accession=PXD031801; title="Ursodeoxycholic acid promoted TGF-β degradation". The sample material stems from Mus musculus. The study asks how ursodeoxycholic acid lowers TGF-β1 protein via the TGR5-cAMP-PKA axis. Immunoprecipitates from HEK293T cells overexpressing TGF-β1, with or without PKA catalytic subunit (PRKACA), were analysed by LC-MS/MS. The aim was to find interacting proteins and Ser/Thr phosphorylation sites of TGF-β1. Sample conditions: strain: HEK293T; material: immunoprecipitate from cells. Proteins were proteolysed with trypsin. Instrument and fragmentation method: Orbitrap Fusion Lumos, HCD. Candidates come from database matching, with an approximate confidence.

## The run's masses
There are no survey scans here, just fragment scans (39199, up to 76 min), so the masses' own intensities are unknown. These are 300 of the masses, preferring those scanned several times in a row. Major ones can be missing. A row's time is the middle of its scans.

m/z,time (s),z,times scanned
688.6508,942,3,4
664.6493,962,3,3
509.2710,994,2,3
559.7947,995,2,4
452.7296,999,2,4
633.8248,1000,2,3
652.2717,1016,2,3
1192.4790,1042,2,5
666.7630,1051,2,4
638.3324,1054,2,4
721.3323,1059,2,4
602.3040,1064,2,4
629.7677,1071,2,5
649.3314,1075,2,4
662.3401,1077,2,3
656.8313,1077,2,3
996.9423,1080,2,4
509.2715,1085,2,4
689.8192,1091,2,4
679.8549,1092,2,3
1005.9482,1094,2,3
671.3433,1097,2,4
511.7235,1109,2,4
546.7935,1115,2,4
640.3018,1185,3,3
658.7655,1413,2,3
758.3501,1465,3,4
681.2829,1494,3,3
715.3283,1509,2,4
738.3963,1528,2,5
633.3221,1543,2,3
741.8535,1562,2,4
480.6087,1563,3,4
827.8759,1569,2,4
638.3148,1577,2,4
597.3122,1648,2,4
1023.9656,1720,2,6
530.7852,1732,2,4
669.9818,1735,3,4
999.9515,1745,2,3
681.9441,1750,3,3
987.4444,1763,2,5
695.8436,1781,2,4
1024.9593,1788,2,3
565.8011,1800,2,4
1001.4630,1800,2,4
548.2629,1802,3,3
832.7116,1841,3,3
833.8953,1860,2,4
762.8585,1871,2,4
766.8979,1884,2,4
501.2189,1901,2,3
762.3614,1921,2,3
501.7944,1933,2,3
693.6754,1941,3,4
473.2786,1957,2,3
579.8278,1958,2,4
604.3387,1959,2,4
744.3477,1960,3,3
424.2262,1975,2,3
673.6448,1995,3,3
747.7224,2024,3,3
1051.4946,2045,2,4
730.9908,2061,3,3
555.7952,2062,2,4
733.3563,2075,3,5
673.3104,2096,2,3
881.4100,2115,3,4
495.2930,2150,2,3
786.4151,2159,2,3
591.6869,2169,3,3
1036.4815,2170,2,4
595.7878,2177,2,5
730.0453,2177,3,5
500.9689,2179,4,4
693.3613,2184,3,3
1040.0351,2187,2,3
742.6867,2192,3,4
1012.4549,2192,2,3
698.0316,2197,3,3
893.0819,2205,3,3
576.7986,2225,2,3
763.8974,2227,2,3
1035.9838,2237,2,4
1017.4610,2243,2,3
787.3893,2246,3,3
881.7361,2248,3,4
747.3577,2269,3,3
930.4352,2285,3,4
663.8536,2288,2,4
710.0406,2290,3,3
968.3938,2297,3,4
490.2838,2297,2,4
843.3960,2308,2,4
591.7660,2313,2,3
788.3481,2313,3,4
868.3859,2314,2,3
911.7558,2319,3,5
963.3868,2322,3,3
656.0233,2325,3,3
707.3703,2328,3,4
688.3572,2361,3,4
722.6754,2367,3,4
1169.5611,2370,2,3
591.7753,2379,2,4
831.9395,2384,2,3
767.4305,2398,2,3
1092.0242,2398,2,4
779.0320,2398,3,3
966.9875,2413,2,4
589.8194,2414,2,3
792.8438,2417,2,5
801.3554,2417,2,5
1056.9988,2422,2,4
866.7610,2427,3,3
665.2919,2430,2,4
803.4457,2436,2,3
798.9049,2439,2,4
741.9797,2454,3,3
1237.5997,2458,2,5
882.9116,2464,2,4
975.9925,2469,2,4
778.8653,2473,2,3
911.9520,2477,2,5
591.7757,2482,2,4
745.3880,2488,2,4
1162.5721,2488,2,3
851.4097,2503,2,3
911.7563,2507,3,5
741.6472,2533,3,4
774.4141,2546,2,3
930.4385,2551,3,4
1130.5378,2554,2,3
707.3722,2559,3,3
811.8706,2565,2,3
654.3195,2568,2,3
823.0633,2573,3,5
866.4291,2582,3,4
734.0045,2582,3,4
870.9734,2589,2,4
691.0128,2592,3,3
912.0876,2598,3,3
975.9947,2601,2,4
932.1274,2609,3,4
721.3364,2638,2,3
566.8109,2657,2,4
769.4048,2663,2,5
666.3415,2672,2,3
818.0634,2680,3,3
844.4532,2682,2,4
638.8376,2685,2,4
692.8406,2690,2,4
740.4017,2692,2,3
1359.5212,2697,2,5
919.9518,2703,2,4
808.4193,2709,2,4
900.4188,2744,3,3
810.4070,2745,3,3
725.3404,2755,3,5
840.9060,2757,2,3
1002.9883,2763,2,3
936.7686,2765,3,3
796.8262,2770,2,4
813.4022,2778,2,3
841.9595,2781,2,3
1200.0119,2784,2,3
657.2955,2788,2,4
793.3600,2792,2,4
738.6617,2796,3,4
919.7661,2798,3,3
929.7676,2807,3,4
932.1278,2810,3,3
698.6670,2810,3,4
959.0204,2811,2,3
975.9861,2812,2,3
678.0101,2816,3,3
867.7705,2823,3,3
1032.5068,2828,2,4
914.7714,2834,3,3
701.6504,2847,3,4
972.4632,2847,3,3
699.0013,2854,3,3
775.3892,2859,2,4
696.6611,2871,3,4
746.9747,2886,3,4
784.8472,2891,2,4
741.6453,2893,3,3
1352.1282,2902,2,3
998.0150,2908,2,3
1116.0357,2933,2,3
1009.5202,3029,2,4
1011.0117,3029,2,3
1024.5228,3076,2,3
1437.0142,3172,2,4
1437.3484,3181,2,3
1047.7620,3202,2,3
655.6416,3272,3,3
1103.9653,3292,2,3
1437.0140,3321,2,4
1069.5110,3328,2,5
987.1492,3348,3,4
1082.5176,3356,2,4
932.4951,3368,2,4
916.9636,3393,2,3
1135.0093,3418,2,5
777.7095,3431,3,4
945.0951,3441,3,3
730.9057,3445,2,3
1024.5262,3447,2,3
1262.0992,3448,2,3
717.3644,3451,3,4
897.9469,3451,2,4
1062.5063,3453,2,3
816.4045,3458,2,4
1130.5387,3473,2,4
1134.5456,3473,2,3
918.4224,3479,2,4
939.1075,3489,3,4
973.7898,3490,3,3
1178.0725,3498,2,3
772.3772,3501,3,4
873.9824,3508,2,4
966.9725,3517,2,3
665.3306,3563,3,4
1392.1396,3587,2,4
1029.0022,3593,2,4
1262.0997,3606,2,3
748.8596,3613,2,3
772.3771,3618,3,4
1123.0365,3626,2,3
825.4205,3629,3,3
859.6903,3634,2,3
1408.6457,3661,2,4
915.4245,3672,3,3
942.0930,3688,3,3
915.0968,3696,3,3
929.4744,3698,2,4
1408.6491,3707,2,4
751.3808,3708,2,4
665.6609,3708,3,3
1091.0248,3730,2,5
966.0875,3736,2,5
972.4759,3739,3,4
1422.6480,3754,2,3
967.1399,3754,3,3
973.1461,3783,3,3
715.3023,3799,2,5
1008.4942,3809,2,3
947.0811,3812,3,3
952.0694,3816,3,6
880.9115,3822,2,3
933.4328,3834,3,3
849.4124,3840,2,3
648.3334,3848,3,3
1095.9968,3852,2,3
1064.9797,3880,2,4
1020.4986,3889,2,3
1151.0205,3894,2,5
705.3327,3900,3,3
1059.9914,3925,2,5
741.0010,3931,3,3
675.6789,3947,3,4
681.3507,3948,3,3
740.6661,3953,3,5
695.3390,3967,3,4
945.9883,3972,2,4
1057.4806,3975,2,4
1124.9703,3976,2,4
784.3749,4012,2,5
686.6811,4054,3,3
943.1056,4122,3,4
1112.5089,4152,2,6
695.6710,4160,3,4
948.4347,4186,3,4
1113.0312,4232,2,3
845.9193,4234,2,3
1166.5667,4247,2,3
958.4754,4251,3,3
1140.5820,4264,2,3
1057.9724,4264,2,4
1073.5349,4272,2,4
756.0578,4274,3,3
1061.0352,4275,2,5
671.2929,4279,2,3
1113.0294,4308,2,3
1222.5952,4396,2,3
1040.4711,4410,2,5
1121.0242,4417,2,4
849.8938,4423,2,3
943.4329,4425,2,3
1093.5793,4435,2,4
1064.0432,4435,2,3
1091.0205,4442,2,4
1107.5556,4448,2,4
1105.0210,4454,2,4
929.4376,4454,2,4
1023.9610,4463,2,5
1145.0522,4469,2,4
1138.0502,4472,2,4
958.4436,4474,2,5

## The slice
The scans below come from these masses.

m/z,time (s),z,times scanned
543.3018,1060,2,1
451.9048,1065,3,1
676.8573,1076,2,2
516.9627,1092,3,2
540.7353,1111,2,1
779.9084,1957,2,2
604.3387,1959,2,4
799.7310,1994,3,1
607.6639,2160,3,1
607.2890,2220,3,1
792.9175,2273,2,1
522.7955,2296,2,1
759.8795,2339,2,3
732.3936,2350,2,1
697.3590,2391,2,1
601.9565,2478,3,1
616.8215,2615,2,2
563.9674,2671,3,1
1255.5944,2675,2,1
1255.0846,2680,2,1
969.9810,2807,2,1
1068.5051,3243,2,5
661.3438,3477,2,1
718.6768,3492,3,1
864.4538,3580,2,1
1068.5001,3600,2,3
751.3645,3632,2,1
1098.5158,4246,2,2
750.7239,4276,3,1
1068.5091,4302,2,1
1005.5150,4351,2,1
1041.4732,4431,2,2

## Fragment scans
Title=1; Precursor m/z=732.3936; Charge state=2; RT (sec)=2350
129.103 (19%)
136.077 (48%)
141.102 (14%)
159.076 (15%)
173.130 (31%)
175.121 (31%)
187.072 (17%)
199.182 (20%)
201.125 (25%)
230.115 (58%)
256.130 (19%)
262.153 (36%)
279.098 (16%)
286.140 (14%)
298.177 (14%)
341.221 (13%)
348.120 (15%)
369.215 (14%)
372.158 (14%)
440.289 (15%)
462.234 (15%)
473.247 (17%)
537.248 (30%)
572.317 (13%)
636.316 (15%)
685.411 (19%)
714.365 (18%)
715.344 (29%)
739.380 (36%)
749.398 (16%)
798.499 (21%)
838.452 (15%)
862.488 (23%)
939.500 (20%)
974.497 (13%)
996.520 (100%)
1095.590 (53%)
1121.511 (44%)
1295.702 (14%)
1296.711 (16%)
Labelled peaks:
141.102 a2
175.121 y1
256.130 b3
298.177 int(PSL)
341.221 a4
369.215 b4
739.380 y7
838.452 y8
939.500 y9
996.520 y10
1095.590 y11
1295.702 y13
1296.711 y13 iso1
Leading candidate: APSLVGTVGSVSSFR, almost certain, 99%

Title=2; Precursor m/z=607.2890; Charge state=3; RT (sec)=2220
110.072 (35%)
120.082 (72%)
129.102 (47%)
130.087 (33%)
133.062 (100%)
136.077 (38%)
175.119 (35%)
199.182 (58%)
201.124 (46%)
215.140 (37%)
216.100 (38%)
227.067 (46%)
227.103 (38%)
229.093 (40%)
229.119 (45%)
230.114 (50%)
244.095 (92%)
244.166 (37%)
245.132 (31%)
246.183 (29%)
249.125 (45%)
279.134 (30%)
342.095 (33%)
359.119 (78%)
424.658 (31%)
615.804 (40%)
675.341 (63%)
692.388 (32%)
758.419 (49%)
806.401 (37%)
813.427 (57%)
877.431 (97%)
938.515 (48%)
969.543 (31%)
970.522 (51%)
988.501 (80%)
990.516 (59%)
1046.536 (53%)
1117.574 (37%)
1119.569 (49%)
Labelled peaks:
110.072 imm(H)
120.082 imm(F)
129.102 y1-H2O
130.087 y1-NH3
216.100 a2
227.067 b2-NH3
244.095 b2
246.183 y2
342.095 b3-NH3
359.119 b3
615.804 y10-NH3++
806.401 y6
813.427 y7-CH4SO
877.431 y7
990.516 y8
1119.569 y9
Leading candidate: DQDLTQEIAM[Oxidation]EHFVK, almost certain, 98%

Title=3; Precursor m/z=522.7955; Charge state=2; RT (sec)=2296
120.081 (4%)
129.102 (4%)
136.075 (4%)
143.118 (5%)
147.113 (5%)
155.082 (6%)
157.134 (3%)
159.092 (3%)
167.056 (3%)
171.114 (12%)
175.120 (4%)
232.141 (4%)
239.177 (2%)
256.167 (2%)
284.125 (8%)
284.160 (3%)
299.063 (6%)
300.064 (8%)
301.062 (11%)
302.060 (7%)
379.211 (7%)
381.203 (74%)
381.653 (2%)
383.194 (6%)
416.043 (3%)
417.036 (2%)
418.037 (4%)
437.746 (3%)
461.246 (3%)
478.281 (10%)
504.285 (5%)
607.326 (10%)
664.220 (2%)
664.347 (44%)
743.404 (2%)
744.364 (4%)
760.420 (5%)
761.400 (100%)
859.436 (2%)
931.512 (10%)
Labelled peaks:
120.081 imm(F)
143.118 a2
155.082 int(PG)
171.114 b2
175.120 y1
232.141 y2
284.125 int(PGE)
379.211 y3
381.203 y7++
383.194 int(PGEV)
437.746 y8++
478.281 y4
607.326 y5
664.347 y6
761.400 y7
931.512 y9
Leading candidate: LGLPGEVFGR, almost certain, 99%

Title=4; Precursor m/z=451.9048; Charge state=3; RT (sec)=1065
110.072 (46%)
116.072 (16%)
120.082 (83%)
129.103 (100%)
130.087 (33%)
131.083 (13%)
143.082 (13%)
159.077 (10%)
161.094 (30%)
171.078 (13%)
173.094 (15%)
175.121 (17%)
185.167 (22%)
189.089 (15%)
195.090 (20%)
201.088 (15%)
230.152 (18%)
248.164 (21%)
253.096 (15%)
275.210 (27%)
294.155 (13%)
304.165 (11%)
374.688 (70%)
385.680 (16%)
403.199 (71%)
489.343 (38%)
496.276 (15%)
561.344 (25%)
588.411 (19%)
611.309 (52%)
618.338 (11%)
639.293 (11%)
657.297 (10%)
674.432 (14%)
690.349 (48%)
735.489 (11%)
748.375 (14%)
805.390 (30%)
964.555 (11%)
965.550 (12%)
Labelled peaks:
120.082 imm(F)
129.103 y1-H2O
130.087 y1-NH3
161.094 a2
171.078 b2-H2O
189.089 b2
275.210 y2
489.343 y4
588.411 y5
735.489 y6
964.555 y8
965.550 y8 iso1
Leading candidate: TSAENDFVTIKK as its M+1 isotope, highly likely, 85% or TSAEN[Deamidated]DFVTIKK, less likely, 5%
The 1 Da shift has two readings: isotope or deamidation.

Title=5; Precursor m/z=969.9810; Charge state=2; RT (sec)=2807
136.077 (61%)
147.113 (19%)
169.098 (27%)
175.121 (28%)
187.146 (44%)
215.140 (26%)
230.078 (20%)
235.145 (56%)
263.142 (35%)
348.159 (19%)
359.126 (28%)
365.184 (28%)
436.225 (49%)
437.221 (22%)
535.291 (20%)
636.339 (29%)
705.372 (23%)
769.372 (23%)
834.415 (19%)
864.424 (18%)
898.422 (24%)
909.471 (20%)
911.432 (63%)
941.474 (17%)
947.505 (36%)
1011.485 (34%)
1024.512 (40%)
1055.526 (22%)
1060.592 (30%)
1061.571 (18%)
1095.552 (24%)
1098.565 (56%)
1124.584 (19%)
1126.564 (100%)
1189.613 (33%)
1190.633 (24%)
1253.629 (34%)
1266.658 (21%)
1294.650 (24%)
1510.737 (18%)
Labelled peaks:
175.121 y1
187.146 a2
215.140 b2
359.126 int(NDE)
437.221 y3
705.372 y6-CH4SO
769.372 y6
834.415 y7-CH4SO
898.422 y7
911.432 b8-NH3
947.505 y8-CH4SO
1011.485 y8
1024.512 b9-NH3
1060.592 y9-CH4SO
1124.584 y9
1253.629 y10
Leading candidate: TLNDELEIIEGM[Oxidation]KFDR, almost certain, 99%

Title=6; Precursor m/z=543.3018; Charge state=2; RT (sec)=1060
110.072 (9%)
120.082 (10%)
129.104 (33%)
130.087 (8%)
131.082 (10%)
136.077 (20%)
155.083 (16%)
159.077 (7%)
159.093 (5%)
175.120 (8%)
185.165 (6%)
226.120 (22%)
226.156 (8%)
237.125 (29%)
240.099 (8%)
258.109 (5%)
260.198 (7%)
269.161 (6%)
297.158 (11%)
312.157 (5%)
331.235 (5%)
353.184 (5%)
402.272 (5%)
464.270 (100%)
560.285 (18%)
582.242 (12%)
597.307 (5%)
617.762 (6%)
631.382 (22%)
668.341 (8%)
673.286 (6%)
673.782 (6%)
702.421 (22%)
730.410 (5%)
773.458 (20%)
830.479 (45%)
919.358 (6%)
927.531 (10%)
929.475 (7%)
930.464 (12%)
Labelled peaks:
129.104 y1-H2O
130.087 y1-NH3
131.082 a2
155.083 int(PG)
159.077 b2
226.120 int(APG)
260.198 y2
297.158 int(APGA)
331.235 y3
402.272 y4
464.270 y11++
631.382 y7
702.421 y8
773.458 y9
830.479 y10
927.531 y11
Leading candidate: SAPGAASAAAALK, almost certain, 99%

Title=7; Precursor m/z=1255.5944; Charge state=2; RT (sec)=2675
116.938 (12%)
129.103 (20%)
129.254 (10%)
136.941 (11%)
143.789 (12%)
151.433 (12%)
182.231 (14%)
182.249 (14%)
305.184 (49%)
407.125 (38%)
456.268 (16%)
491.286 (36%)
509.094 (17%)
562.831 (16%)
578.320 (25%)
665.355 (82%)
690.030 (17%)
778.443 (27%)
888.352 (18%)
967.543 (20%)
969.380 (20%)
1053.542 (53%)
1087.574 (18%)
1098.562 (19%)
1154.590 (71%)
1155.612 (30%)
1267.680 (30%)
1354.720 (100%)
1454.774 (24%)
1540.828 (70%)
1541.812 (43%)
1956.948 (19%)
Labelled peaks:
129.103 y1-H2O
305.184 y3
407.125 b4
491.286 y5
578.320 y6
665.355 y7
778.443 y8
969.380 b9
1053.542 y11
1154.590 y12
1267.680 y13
1354.720 y14
1540.828 y16
Leading candidate: M[Oxidation]SGDFSDNVSVSITSSTISSSVASK as its M+1 isotope, highly likely, 90%

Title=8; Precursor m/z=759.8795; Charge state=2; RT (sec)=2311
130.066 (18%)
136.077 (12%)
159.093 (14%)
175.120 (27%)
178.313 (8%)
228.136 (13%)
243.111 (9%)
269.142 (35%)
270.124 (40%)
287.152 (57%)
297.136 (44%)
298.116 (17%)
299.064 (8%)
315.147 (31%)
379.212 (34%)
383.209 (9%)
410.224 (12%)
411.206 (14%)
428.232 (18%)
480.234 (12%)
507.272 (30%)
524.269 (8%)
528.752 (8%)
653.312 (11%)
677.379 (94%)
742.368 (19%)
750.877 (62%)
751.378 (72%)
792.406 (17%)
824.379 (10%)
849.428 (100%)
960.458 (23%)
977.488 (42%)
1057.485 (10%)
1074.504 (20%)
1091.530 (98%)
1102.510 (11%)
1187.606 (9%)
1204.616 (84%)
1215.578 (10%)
Labelled peaks:
159.093 imm(W)
175.120 y1
228.136 int(LN)
243.111 int(NQ)
287.152 a2
297.136 b2-H2O
315.147 b2
379.212 y3
410.224 b3-H2O
411.206 b3-NH3
428.232 b3
507.272 y4
524.269 b4-H2O
653.312 b5-NH3
677.379 y6
750.877 precursor-H2O++
751.378 precursor-H2O++ iso1
792.406 y7
824.379 b7-H2O
849.428 y8
960.458 y9-NH3
977.488 y9
1074.504 y10-NH3
1091.530 y10
1204.616 y11
Leading candidate: QWLNQGDGIQGFR, almost certain, 99%

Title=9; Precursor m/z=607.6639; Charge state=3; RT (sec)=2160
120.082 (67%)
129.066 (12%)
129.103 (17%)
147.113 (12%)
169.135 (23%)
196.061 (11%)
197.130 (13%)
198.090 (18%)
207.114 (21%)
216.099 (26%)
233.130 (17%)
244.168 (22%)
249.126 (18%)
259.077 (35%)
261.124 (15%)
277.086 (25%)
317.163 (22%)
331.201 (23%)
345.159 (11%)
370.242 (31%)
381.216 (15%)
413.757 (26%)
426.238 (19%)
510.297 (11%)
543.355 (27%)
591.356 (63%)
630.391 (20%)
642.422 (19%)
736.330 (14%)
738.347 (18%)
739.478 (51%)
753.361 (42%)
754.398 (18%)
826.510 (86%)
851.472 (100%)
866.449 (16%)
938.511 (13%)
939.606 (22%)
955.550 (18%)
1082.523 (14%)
Labelled peaks:
120.082 imm(F)
129.103 y1-H2O
147.113 y1
244.168 y2
331.201 y3
370.242 y7++
543.355 y5
642.422 y6
736.330 b6-NH3
739.478 y7
753.361 b6
866.449 b7
955.550 y9
1082.523 b9
Leading candidate: KYEQGFITDPVVLSPK, almost certain, 99%

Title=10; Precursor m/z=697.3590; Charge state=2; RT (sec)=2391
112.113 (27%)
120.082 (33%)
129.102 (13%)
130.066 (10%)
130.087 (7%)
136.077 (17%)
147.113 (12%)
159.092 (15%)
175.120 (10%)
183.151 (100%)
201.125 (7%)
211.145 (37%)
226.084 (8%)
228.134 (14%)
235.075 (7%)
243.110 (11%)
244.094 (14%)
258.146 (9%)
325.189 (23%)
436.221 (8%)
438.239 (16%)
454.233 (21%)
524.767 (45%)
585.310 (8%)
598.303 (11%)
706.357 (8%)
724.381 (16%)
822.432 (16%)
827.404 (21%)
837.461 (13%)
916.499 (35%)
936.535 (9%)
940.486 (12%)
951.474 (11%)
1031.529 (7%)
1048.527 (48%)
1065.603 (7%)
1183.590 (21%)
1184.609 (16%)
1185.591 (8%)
Labelled peaks:
120.082 imm(F)
129.102 y1-H2O
130.087 y1-NH3
136.077 imm(Y)
147.113 y1
183.151 a2
211.145 b2
226.084 int(NE-H2O)
228.134 int(LN)
243.110 int(NQ)
244.094 int(NE)
258.146 y2-NH3
325.189 b3
436.221 b4-H2O
438.239 y3
454.233 b4
585.310 y4
827.404 y6
940.486 y7
1183.590 y9
Leading candidate: [Delta:H(2)C(2)]-ALNEINQFYQK, more likely than not, 75%

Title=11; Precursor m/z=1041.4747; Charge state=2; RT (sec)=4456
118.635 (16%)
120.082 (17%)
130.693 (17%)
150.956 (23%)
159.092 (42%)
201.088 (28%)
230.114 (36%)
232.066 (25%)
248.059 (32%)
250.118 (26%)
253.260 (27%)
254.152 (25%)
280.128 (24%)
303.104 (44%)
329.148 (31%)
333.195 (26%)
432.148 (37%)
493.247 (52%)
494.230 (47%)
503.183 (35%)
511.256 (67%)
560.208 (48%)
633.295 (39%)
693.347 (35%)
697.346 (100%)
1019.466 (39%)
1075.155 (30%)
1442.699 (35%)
Labelled peaks: no assignments
Leading candidate: unknown

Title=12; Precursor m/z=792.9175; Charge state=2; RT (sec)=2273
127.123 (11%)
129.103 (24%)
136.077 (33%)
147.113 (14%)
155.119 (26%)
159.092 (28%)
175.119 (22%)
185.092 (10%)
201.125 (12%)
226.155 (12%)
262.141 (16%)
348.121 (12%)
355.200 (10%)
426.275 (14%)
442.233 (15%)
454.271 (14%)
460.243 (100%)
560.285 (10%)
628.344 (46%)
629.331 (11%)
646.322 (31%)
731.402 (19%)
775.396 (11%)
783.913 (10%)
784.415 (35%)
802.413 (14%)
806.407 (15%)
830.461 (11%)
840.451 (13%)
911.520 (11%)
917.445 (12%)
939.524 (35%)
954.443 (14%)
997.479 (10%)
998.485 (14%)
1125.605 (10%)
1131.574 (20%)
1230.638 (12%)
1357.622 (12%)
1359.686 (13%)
Labelled peaks:
127.123 a1
129.103 y1-H2O
147.113 y1
155.119 b1
159.092 imm(W)
201.125 int(VT)
226.155 b2
262.141 y2
355.200 b3
426.275 a4
442.233 y4-H2O
454.271 b4
460.243 y4
646.322 y5
783.913 precursor-H2O++
784.415 precursor-NH3++
802.413 y7
840.451 b8
911.520 a9
917.445 y8
939.524 b9
1125.605 b10
1131.574 y10
1230.638 y11
1359.686 y12
Leading candidate: [Delta:H(2)C(2)]-KAEVTLDGVWPTDK, highly likely, 85%

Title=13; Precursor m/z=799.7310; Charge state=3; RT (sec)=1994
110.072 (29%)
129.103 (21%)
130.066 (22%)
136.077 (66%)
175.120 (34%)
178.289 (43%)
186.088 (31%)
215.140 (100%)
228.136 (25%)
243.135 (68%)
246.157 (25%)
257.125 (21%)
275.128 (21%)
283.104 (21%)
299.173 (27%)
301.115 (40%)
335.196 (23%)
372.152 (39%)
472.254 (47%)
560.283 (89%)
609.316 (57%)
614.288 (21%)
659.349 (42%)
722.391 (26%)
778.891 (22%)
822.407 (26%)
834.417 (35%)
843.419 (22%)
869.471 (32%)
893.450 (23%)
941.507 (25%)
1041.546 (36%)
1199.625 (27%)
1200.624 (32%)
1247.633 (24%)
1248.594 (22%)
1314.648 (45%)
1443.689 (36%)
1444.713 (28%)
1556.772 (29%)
Labelled peaks:
110.072 imm(H)
129.103 y1-H2O
186.088 int(GQ)
215.140 a2
228.136 int(VQ)
243.135 b2
257.125 int(GQA)
275.128 int(HH)
299.173 int(QAV)
301.115 int(DGQ)
335.196 y3
372.152 int(DGQA)
472.254 y4
609.316 y5
614.288 b6
722.391 y6
778.891 y14++
834.417 y15-NH3++
869.471 y7
1041.546 y9
1199.625 y11
1200.624 y11 iso1
1314.648 y12
1443.689 y13
1556.772 y14
Leading candidate: LEDGQAVQLEDGTTAFIHHTSK, almost certain, 99%

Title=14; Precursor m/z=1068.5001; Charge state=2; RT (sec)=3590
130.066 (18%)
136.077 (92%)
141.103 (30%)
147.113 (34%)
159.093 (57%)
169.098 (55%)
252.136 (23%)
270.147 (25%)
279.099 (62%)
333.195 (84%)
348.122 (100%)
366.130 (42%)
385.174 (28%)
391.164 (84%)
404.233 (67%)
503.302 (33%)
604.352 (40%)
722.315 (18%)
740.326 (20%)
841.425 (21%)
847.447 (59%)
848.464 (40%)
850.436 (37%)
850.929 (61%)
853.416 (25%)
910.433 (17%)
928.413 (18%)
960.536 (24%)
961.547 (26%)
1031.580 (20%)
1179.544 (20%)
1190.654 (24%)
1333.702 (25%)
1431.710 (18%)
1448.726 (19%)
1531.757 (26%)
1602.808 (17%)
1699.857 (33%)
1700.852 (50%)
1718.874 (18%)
Labelled peaks:
136.077 imm(Y)
141.103 int(AP-CO)
147.113 y1
159.093 imm(W)
169.098 int(AP)
252.136 int(PAT[Dehydrated])
279.099 b2
333.195 y2
348.122 b3-H2O
366.130 b3
404.233 y3
503.302 y4
604.352 y5
841.425 y17-H2O++
847.447 y7
850.436 y17++
960.536 y8
961.547 y8 iso1
1031.580 y9
1333.702 y13
1431.710 y14-NH3
1448.726 y14
1531.757 y15
1602.808 y16
1699.857 y17
1700.852 y17 iso1
Leading candidate: YDSAPAT[Dehydrated]DGSGTALGWTVAWK, highly likely, 85%

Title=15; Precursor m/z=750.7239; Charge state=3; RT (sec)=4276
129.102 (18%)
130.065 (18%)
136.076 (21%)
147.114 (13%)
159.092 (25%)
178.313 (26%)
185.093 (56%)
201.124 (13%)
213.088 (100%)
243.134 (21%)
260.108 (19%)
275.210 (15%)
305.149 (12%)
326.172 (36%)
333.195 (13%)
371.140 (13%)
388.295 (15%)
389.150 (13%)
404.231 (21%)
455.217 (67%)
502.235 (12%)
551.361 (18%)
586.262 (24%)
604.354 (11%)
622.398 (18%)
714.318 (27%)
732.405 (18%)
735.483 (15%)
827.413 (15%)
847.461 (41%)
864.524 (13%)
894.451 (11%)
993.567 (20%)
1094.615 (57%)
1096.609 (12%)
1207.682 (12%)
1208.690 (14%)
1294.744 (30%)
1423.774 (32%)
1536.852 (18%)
Labelled peaks:
129.102 y1-H2O
136.076 imm(Y)
147.114 y1
185.093 a2
201.124 int(SL)
213.088 b2
243.134 int(LE)
260.108 int(MQ)
275.210 y2
326.172 b3
371.140 int(EMQ-H2O)
388.295 y3
389.150 int(EMQ)
455.217 b4
502.235 int(LEMQ)
551.361 y4
586.262 b5
604.354 y10++
622.398 y5
714.318 b6
735.483 y6
864.524 y7
993.567 y8
1094.615 y9
1294.744 y11
1423.774 y12
1536.852 y13
Leading candidate: [Delta:H(2)C(2)]-ADLEMQIESLTEELAYLKK, highly likely, 90%

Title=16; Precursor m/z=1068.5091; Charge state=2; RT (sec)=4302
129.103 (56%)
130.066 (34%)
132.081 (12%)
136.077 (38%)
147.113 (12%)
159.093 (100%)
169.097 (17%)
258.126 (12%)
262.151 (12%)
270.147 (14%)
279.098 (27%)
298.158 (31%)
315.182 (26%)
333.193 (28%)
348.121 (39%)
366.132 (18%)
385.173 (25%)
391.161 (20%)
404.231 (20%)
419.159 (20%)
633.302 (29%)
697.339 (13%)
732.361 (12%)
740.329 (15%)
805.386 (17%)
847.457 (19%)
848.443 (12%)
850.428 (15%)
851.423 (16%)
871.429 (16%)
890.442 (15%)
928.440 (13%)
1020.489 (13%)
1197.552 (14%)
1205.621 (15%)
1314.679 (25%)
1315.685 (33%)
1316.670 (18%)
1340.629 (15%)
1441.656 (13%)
Labelled peaks:
129.103 y1-H2O
136.077 imm(Y)
147.113 y1
159.093 imm(W)
169.097 int(AP)
258.126 int(AW)
270.147 int(PAT)
279.098 b2
315.182 y2-H2O
333.193 y2
348.121 b3-H2O
366.132 b3
385.173 int(PATD)
404.231 y3
419.159 b4-H2O
847.457 y7
850.428 y17++
1315.685 y13
Leading candidate: YDSAPATDGS[Dehydrated]GTALGWTVAWK, less likely, 20% or YDSAPATDGSGT[Dehydrated]ALGWTVAWK, less likely, 15%
The peaks do not settle the modification site.

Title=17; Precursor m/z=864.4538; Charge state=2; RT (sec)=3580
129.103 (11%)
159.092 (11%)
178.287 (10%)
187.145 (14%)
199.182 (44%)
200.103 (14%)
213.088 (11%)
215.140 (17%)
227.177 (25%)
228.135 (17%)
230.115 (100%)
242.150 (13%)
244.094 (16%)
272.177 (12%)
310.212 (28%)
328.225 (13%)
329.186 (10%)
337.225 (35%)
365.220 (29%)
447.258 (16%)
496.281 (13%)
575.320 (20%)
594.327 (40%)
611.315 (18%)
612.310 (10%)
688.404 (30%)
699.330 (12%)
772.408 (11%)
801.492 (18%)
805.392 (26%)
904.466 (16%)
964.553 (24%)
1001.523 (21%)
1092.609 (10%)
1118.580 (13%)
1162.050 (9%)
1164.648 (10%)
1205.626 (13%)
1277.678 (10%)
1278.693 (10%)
Labelled peaks: no assignments
Leading candidate: unidentified
Some peaks fit a peptide that may have been co-isolated: IITITGTQDQIQNAQYLLQNSVK, 3+, precursor 863.80. Ions: b2 227.177, b3 328.225, y4 447.258, y6 688.404, y8 964.553, y9 1092.609, y11 1277.678

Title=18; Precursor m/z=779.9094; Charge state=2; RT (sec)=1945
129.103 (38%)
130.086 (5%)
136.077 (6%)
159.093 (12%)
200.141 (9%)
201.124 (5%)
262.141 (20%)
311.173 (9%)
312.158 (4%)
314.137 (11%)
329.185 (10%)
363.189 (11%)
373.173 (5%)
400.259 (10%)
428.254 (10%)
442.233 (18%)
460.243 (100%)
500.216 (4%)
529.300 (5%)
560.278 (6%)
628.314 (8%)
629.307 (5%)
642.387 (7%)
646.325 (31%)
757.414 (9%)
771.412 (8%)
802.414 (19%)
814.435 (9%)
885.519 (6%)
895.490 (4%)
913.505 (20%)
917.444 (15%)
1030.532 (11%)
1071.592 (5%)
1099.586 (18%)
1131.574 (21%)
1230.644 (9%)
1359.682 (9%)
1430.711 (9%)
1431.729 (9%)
Against scan 12, this peptide measures about 26.02 Da lighter. Recurring here: that scan's y2, y4, y5, y7, y8, y10, y11 and y12. Shifted by that mass: that scan's b2 to 200.141, b3 to 329.185, b4 to 428.254, b8 to 814.435, b9 to 913.505.
Labelled peaks:
129.103 y1-H2O
130.086 y1-NH3
159.093 imm(W)
200.141 b2
201.124 int(VT)
262.141 y2
311.173 b3-H2O
312.158 b3-NH3
314.137 int(PTD)
329.185 b3
363.189 y3
400.259 a4
428.254 b4
442.233 y4-H2O
460.243 y4
500.216 int(WPTD)
529.300 b5
628.314 y5-H2O
642.387 b6
646.325 y5
757.414 b7
802.414 y7
814.435 b8
895.490 b9-H2O
913.505 b9
917.444 y8
1030.532 y9
1071.592 a10
1099.586 b10
1131.574 y10
1230.644 y11
1359.682 y12
Leading candidate: KAEVTLDGVWPTDK, almost certain, 99%

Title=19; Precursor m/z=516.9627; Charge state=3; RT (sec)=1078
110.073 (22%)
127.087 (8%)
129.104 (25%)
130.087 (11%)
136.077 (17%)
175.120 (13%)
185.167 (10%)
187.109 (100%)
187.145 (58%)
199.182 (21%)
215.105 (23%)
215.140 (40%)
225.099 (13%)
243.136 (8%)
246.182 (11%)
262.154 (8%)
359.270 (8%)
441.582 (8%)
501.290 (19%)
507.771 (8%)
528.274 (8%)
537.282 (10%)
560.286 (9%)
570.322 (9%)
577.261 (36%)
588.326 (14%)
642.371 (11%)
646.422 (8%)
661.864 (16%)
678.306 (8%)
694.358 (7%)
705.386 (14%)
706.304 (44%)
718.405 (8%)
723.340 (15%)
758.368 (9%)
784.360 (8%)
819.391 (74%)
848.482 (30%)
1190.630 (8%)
Labelled peaks:
110.073 imm(H)
129.104 y1-H2O
130.087 y1-NH3
199.182 a2
246.182 y2
359.270 y3
441.582 y12+++
537.282 b10-H2O++
570.322 b5-H2O
588.326 b5
646.422 y6
661.864 y12++
718.405 y13++
848.482 y8
1190.630 b11
Leading candidate: ILHSHISDTSVIVK, highly likely, 90%

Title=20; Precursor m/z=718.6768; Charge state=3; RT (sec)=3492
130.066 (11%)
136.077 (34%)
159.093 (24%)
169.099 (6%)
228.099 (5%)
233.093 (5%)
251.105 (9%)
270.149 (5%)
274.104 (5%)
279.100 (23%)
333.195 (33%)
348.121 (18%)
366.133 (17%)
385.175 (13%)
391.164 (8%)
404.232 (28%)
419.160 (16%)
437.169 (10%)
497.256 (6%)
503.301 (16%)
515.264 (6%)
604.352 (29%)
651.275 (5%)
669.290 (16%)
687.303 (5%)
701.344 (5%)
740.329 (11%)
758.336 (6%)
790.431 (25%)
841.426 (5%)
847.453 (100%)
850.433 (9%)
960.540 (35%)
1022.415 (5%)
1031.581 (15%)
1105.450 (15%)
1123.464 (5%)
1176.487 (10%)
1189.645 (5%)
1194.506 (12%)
Relative to scan 14, this peptide measures about 18.02 Da heavier. Shared peaks include scan 14's b3, y2, y3, y4, y5, y7, y8 and y9.
Labelled peaks:
136.077 imm(Y)
159.093 imm(W)
169.099 int(AP)
251.105 a2
270.149 int(PAT)
274.104 int(DSA)
279.100 b2
333.195 y2
348.121 b3-H2O
366.133 b3
385.175 int(PATD)
404.232 y3
419.160 b4-H2O
437.169 b4
503.301 y4
604.352 y5
790.431 y6
847.453 y7
850.433 y17-H2O++
960.540 y8
1022.415 b11
1031.581 y9
1105.450 b12-H2O
1123.464 b12
1176.487 b13-H2O
1189.645 y11
1194.506 b13
Leading candidate: YDSAPATDGSGTALGWTVAWK, almost certain, 99%

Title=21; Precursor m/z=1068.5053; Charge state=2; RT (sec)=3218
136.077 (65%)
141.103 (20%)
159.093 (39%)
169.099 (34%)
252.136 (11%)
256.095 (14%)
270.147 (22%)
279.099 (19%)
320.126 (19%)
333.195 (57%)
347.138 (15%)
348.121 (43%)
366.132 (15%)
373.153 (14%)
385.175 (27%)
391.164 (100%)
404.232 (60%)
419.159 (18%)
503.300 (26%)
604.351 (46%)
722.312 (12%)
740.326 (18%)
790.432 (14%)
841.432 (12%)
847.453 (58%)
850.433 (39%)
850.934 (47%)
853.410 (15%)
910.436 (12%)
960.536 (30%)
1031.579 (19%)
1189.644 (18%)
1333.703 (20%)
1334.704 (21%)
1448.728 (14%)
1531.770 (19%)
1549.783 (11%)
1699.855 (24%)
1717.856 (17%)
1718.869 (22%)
Same precursor as scan 14, but 6 min earlier. Shared peaks include that scan's y7, y8, y9, y13, y14, y15, y17 and y17++.
Labelled peaks:
136.077 imm(Y)
141.103 int(AP-CO)
159.093 imm(W)
169.099 int(AP)
252.136 int(PAT[Dehydrated])
256.095 int(T[Dehydrated]DG)
279.099 b2
333.195 y2
348.121 b3-H2O
366.132 b3
404.232 y3
419.159 b4-H2O
503.300 y4
604.351 y5
790.432 y6
841.432 y17-H2O++
847.453 y7
850.433 y17++
850.934 y17++ iso1
960.536 y8
1031.579 y9
1189.644 y11
1333.703 y13
1334.704 y13 iso1
1448.728 y14
1531.770 y15
1699.855 y17
Leading candidate: YDSAPAT[Dehydrated]DGSGTALGWTVAWK, more likely than not, 80%

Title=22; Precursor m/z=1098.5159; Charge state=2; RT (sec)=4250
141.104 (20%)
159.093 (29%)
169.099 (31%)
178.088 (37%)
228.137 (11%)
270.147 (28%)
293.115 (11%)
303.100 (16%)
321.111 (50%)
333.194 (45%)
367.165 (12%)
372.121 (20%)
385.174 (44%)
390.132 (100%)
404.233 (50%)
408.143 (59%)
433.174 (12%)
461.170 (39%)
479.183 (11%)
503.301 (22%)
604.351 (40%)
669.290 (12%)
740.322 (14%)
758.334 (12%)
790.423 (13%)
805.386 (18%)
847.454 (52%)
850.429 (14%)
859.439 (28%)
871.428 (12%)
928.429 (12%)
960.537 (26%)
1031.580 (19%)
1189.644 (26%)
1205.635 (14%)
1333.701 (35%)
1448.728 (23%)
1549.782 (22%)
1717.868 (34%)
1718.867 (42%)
Against scan 20, this peptide measures about 42.01 Da heavier. The peaks in common include that scan's y3, y4, y5, y6, y7, y8, y9 and y11. Shifted by that mass: that scan's b2 to 321.111, b3 to 408.143, b4 to 479.183.
Labelled peaks:
141.104 int(AP-CO)
159.093 imm(W)
169.099 int(AP)
178.088 a1
270.147 int(PAT)
293.115 a2
303.100 b2-H2O
321.111 b2
333.194 y2
385.174 int(PATD)
390.132 b3-H2O
404.233 y3
408.143 b3
461.170 b4-H2O
479.183 b4
503.301 y4
604.351 y5
790.423 y6
847.454 y7
850.429 y17-H2O++
859.439 y17++
960.537 y8
1031.580 y9
1189.644 y11
1333.701 y13
1448.728 y14
1549.782 y15
1717.868 y17
1718.867 y17 iso1
Leading candidate: [Acetyl]-YDSAPATDGSGTALGWTVAWK, highly likely, 85%

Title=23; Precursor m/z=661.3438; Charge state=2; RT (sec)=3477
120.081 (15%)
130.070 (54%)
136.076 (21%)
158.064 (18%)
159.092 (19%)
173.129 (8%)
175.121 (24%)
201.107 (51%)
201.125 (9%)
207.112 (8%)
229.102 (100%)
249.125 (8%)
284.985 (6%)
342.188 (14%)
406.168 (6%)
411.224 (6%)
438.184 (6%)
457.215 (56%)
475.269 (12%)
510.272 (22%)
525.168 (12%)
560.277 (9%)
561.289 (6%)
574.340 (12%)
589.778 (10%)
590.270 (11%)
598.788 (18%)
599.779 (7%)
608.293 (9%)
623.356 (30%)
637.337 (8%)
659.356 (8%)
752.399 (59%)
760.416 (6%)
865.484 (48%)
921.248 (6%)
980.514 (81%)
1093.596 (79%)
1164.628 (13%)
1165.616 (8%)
Labelled peaks:
130.070 a1
136.076 imm(Y)
158.064 b1
175.121 y1
201.107 a2
229.102 b2
342.188 b3
457.215 b4
510.272 y4
623.356 y5
752.399 y6
865.484 y7
980.514 y8
1093.596 y9
1164.628 y10
Leading candidate: [Delta:H(2)C(2)]-MALDIEIATYR, highly likely, 90%

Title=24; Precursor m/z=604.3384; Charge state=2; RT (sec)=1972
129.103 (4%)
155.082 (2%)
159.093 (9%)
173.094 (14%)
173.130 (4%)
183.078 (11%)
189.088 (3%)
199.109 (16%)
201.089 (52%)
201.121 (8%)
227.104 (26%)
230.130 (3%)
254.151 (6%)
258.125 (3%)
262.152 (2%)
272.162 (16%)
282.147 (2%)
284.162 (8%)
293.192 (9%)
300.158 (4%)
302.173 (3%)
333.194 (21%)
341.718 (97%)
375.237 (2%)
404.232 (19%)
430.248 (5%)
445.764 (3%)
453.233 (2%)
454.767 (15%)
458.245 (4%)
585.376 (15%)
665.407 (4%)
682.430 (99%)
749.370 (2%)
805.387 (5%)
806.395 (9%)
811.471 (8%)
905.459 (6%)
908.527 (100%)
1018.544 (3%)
Labelled peaks:
173.094 a2
183.078 b2-H2O
199.109 int(PE-CO)
201.089 b2
227.104 int(PE)
262.152 y2
272.162 a3
282.147 b3-H2O
293.192 y5++
300.158 b3
341.718 y6++
375.237 y3
445.764 y8-H2O++
454.767 y8++
585.376 y5
665.407 y6-NH3
682.430 y6
811.471 y7
908.527 y8
Leading candidate: EAVPEPPLLSR, almost certain, 99%

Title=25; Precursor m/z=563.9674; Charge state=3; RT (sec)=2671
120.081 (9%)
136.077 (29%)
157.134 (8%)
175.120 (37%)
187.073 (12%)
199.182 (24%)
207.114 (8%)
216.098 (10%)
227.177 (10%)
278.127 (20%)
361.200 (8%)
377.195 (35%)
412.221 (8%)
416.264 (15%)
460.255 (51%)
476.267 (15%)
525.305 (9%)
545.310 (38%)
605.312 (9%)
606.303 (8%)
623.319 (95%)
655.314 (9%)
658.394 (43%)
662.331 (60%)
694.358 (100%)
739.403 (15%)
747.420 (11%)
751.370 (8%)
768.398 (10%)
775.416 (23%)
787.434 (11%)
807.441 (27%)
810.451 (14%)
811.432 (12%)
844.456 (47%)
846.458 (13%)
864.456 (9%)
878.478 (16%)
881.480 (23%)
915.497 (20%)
Labelled peaks:
120.081 imm(F)
175.120 y1
545.310 y4
658.394 y5
747.420 a7
775.416 b7
787.434 y6
844.456 y7
846.458 b8
915.497 y8
Leading candidate: SVVARFDAGELIT[Formyl]QR, highly likely, 85%

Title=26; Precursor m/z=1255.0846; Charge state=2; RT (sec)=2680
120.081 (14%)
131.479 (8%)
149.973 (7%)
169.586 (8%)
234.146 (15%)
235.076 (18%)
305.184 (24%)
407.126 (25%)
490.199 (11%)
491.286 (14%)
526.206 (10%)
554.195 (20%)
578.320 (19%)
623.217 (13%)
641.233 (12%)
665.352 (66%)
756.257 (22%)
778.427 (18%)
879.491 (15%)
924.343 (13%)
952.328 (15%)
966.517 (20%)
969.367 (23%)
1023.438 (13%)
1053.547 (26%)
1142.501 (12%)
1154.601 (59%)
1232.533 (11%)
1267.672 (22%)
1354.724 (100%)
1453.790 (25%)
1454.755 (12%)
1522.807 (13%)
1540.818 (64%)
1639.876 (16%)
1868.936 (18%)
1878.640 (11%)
Labelled peaks:
120.081 imm(F)
234.146 y2
235.076 b2
305.184 y3
407.126 b4
490.199 b5-CH4SO
491.286 y5
554.195 b5
578.320 y6
623.217 b6-H2O
641.233 b6
665.352 y7
756.257 b7
778.427 y8
879.491 y9
952.328 b9-NH3
966.517 y10
969.367 b9
1053.547 y11
1154.601 y12
1267.672 y13
1354.724 y14
1453.790 y15
1522.807 y16-H2O
1540.818 y16
1639.876 y17
1868.936 y19
Leading candidate: M[Oxidation]SGDFSDNVSVSITSSTISSSVASK, almost certain, 99%

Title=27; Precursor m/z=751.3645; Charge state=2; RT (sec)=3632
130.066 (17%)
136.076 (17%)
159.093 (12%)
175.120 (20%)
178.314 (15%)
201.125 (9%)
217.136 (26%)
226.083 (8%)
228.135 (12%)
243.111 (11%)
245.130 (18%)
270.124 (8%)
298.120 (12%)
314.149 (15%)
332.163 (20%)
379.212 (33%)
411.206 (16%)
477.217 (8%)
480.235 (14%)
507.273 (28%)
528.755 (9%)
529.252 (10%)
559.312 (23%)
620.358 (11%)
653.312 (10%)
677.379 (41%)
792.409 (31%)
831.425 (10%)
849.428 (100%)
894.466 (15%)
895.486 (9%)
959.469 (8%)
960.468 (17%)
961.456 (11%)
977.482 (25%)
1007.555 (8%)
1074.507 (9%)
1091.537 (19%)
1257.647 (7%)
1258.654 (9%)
Compared with scan 8, the neutral mass is about 17.03 Da lighter. Shared peaks include that scan's y1, y3, y4, y6, y7, y8, y9 and y10. Shifted by that mass: scan 8's b2 to 298.120, b3 to 411.206.
Labelled peaks:
159.093 imm(W)
175.120 y1
228.135 int(LN)
243.111 int(NQ)
270.124 a2
298.120 b2
379.212 y3
411.206 b3
480.235 y9-H2O++
507.273 y4
620.358 y5
653.312 b5
677.379 y6
792.409 y7
831.425 y8-H2O
849.428 y8
959.469 y9-H2O
960.468 y9-NH3
977.482 y9
1074.507 y10-NH3
1091.537 y10
Leading candidate: [Gln->pyro-Glu]-QWLNQGDGIQGFR, almost certain, 99%

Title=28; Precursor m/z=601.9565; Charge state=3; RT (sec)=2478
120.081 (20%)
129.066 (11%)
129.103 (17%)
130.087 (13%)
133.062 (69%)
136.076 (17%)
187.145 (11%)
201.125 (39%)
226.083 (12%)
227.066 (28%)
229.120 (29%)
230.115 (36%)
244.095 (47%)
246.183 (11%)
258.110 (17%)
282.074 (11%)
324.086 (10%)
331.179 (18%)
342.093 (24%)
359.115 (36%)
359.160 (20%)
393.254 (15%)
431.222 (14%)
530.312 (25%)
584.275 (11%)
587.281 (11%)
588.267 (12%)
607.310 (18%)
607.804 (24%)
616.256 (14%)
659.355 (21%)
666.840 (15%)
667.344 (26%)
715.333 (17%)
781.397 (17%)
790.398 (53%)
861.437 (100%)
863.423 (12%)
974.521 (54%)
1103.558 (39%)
Against scan 2, the neutral mass is about 16.00 Da lighter. Recurring here: that scan's b2 and y2. Moved by the same mass: that scan's y6 to 790.398, y7 to 861.437, y8 to 974.521, y9 to 1103.558.
Labelled peaks:
120.081 imm(F)
129.103 y1-H2O
130.087 y1-NH3
201.125 int(DL-CO)
226.083 b2-H2O
227.066 b2-NH3
229.120 int(DL)
230.115 int(TQ)
244.095 b2
246.183 y2
258.110 int(QE)
342.093 b3-NH3
359.160 int(TQE)
393.254 y3
431.222 y7++
530.312 y4
607.310 y10-H2O++
607.804 y10-NH3++
659.355 y5
666.840 y11++
790.398 y6
861.437 y7
974.521 y8
1103.558 y9
Leading candidate: DQDLTQEIAMEHFVK, almost certain, 99%

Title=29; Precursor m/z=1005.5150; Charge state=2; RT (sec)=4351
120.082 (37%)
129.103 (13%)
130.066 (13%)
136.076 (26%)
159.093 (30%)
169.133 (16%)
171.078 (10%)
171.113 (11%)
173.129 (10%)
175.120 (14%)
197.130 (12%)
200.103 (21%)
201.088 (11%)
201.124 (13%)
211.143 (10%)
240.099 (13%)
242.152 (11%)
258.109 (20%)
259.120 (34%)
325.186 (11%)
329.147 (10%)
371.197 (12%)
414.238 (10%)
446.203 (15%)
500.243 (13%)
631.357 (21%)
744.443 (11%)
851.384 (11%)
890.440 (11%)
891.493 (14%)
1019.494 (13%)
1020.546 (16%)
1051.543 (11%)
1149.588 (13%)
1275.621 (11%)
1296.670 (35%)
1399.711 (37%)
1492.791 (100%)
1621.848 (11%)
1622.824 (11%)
Labelled peaks:
120.082 imm(F)
169.133 int(PV-CO)
171.078 b2-H2O
173.129 int(SL-CO)
175.120 y1
197.130 int(PV)
201.124 int(SL)
242.152 int(QL)
258.109 b3-H2O
371.197 b4-H2O
500.243 b5-H2O
631.357 y5
744.443 y6
1020.546 y8
1149.588 y9
1296.670 y10
1492.791 y12
1621.848 y13
Leading candidate: TSSLEPVFEEFISQLQR, almost certain, 99%

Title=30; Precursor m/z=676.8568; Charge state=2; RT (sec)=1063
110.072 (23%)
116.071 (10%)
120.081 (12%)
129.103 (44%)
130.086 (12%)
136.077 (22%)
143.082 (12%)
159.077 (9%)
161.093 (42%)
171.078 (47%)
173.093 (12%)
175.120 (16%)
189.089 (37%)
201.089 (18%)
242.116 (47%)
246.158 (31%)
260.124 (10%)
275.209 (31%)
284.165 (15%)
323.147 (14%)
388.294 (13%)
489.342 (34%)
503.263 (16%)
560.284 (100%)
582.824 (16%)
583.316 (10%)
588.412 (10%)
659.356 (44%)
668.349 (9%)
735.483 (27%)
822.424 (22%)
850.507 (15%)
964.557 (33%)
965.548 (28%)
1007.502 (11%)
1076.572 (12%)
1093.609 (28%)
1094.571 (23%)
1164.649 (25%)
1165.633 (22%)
Labelled peaks:
120.081 imm(F)
129.103 y1-H2O
130.086 y1-NH3
159.077 int(SA)
161.093 a2
171.078 b2-H2O
173.093 int(AE-CO)
189.089 b2
201.089 int(AE)
242.116 b3-H2O
260.124 b3
275.209 y2
388.294 y3
489.342 y4
582.824 y10++
588.412 y5
668.349 precursor-NH3++
735.483 y6
850.507 y7
964.557 y8
1076.572 y9-NH3
1093.609 y9
1164.649 y10
Leading candidate: TSAENDFVTIKK, almost certain, 99%

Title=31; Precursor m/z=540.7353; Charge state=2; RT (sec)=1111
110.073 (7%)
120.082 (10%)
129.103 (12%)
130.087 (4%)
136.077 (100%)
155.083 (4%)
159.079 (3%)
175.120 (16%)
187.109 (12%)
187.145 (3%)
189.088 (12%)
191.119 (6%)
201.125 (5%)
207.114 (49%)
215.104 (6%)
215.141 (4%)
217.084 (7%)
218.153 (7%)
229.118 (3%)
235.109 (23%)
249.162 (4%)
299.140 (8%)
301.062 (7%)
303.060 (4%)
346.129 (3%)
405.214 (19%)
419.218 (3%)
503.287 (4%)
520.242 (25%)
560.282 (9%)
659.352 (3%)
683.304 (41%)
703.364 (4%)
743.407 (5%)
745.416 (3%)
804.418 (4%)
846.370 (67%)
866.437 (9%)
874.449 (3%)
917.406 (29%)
Labelled peaks:
136.077 imm(Y)
175.120 y1
189.088 int(DT-CO)
207.114 a2
217.084 int(DT)
235.109 b2
346.129 int(DTE)
405.214 y3
520.242 y4
683.304 y5
846.370 y6
917.406 y7
Leading candidate: YAYYDTER, almost certain, 99%

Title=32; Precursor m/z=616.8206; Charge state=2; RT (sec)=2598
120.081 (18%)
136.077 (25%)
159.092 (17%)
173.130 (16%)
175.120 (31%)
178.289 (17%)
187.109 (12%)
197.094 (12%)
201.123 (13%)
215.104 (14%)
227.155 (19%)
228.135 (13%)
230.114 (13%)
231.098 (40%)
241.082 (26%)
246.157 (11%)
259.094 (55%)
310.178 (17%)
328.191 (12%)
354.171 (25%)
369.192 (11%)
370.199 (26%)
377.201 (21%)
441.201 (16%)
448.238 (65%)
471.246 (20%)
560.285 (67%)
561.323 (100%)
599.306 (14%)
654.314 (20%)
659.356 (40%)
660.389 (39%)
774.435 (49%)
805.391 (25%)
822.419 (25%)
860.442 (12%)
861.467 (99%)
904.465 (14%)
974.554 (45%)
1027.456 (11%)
Labelled peaks:
173.130 int(LS-CO)
175.120 y1
201.123 int(LS)
231.098 a2
241.082 b2-H2O
259.094 b2
354.171 b3-H2O
377.201 y3
441.201 b4-H2O
448.238 y4
561.323 y5
654.314 b6-H2O
660.389 y6
774.435 y7
861.467 y8
974.554 y9
Leading candidate: EELSNVLAAMR, almost certain, 99%

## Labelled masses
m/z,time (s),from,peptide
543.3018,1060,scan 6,SAPGAASAAAALK
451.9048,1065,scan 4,TSAENDFVTIKK as its M+1 isotope
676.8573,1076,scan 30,TSAENDFVTIKK
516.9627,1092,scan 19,ILHSHISDTSVIVK
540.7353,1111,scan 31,YAYYDTER
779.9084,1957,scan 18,KAEVTLDGVWPTDK
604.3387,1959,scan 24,EAVPEPPLLSR
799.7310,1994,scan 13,LEDGQAVQLEDGTTAFIHHTSK
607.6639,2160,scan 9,KYEQGFITDPVVLSPK
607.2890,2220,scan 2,DQDLTQEIAM[Oxidation]EHFVK
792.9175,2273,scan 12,[Delta:H(2)C(2)]-KAEVTLDGVWPTDK
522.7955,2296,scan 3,LGLPGEVFGR
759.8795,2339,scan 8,QWLNQGDGIQGFR
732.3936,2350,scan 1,APSLVGTVGSVSSFR
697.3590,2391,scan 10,[Delta:H(2)C(2)]-ALNEINQFYQK (uncertain)
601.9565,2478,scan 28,DQDLTQEIAMEHFVK
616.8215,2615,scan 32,EELSNVLAAMR
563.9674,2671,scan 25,SVVARFDAGELIT[Formyl]QR
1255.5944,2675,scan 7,M[Oxidation]SGDFSDNVSVSITSSTISSSVASK as its M+1 isotope
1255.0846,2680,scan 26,M[Oxidation]SGDFSDNVSVSITSSTISSSVASK
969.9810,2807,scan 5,TLNDELEIIEGM[Oxidation]KFDR
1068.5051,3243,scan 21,YDSAPAT[Dehydrated]DGSGTALGWTVAWK (uncertain)
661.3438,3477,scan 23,[Delta:H(2)C(2)]-MALDIEIATYR
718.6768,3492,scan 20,YDSAPATDGSGTALGWTVAWK
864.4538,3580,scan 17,not assigned
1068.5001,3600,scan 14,YDSAPAT[Dehydrated]DGSGTALGWTVAWK
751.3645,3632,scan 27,[Gln->pyro-Glu]-QWLNQGDGIQGFR
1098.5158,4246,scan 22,[Acetyl]-YDSAPATDGSGTALGWTVAWK
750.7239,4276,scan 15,[Delta:H(2)C(2)]-ADLEMQIESLTEELAYLKK
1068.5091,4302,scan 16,YDSAPATDGS[Dehydrated]GTALGWTVAWK (only a guess)
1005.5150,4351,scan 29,TSSLEPVFEEFISQLQR
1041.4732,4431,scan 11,not assigned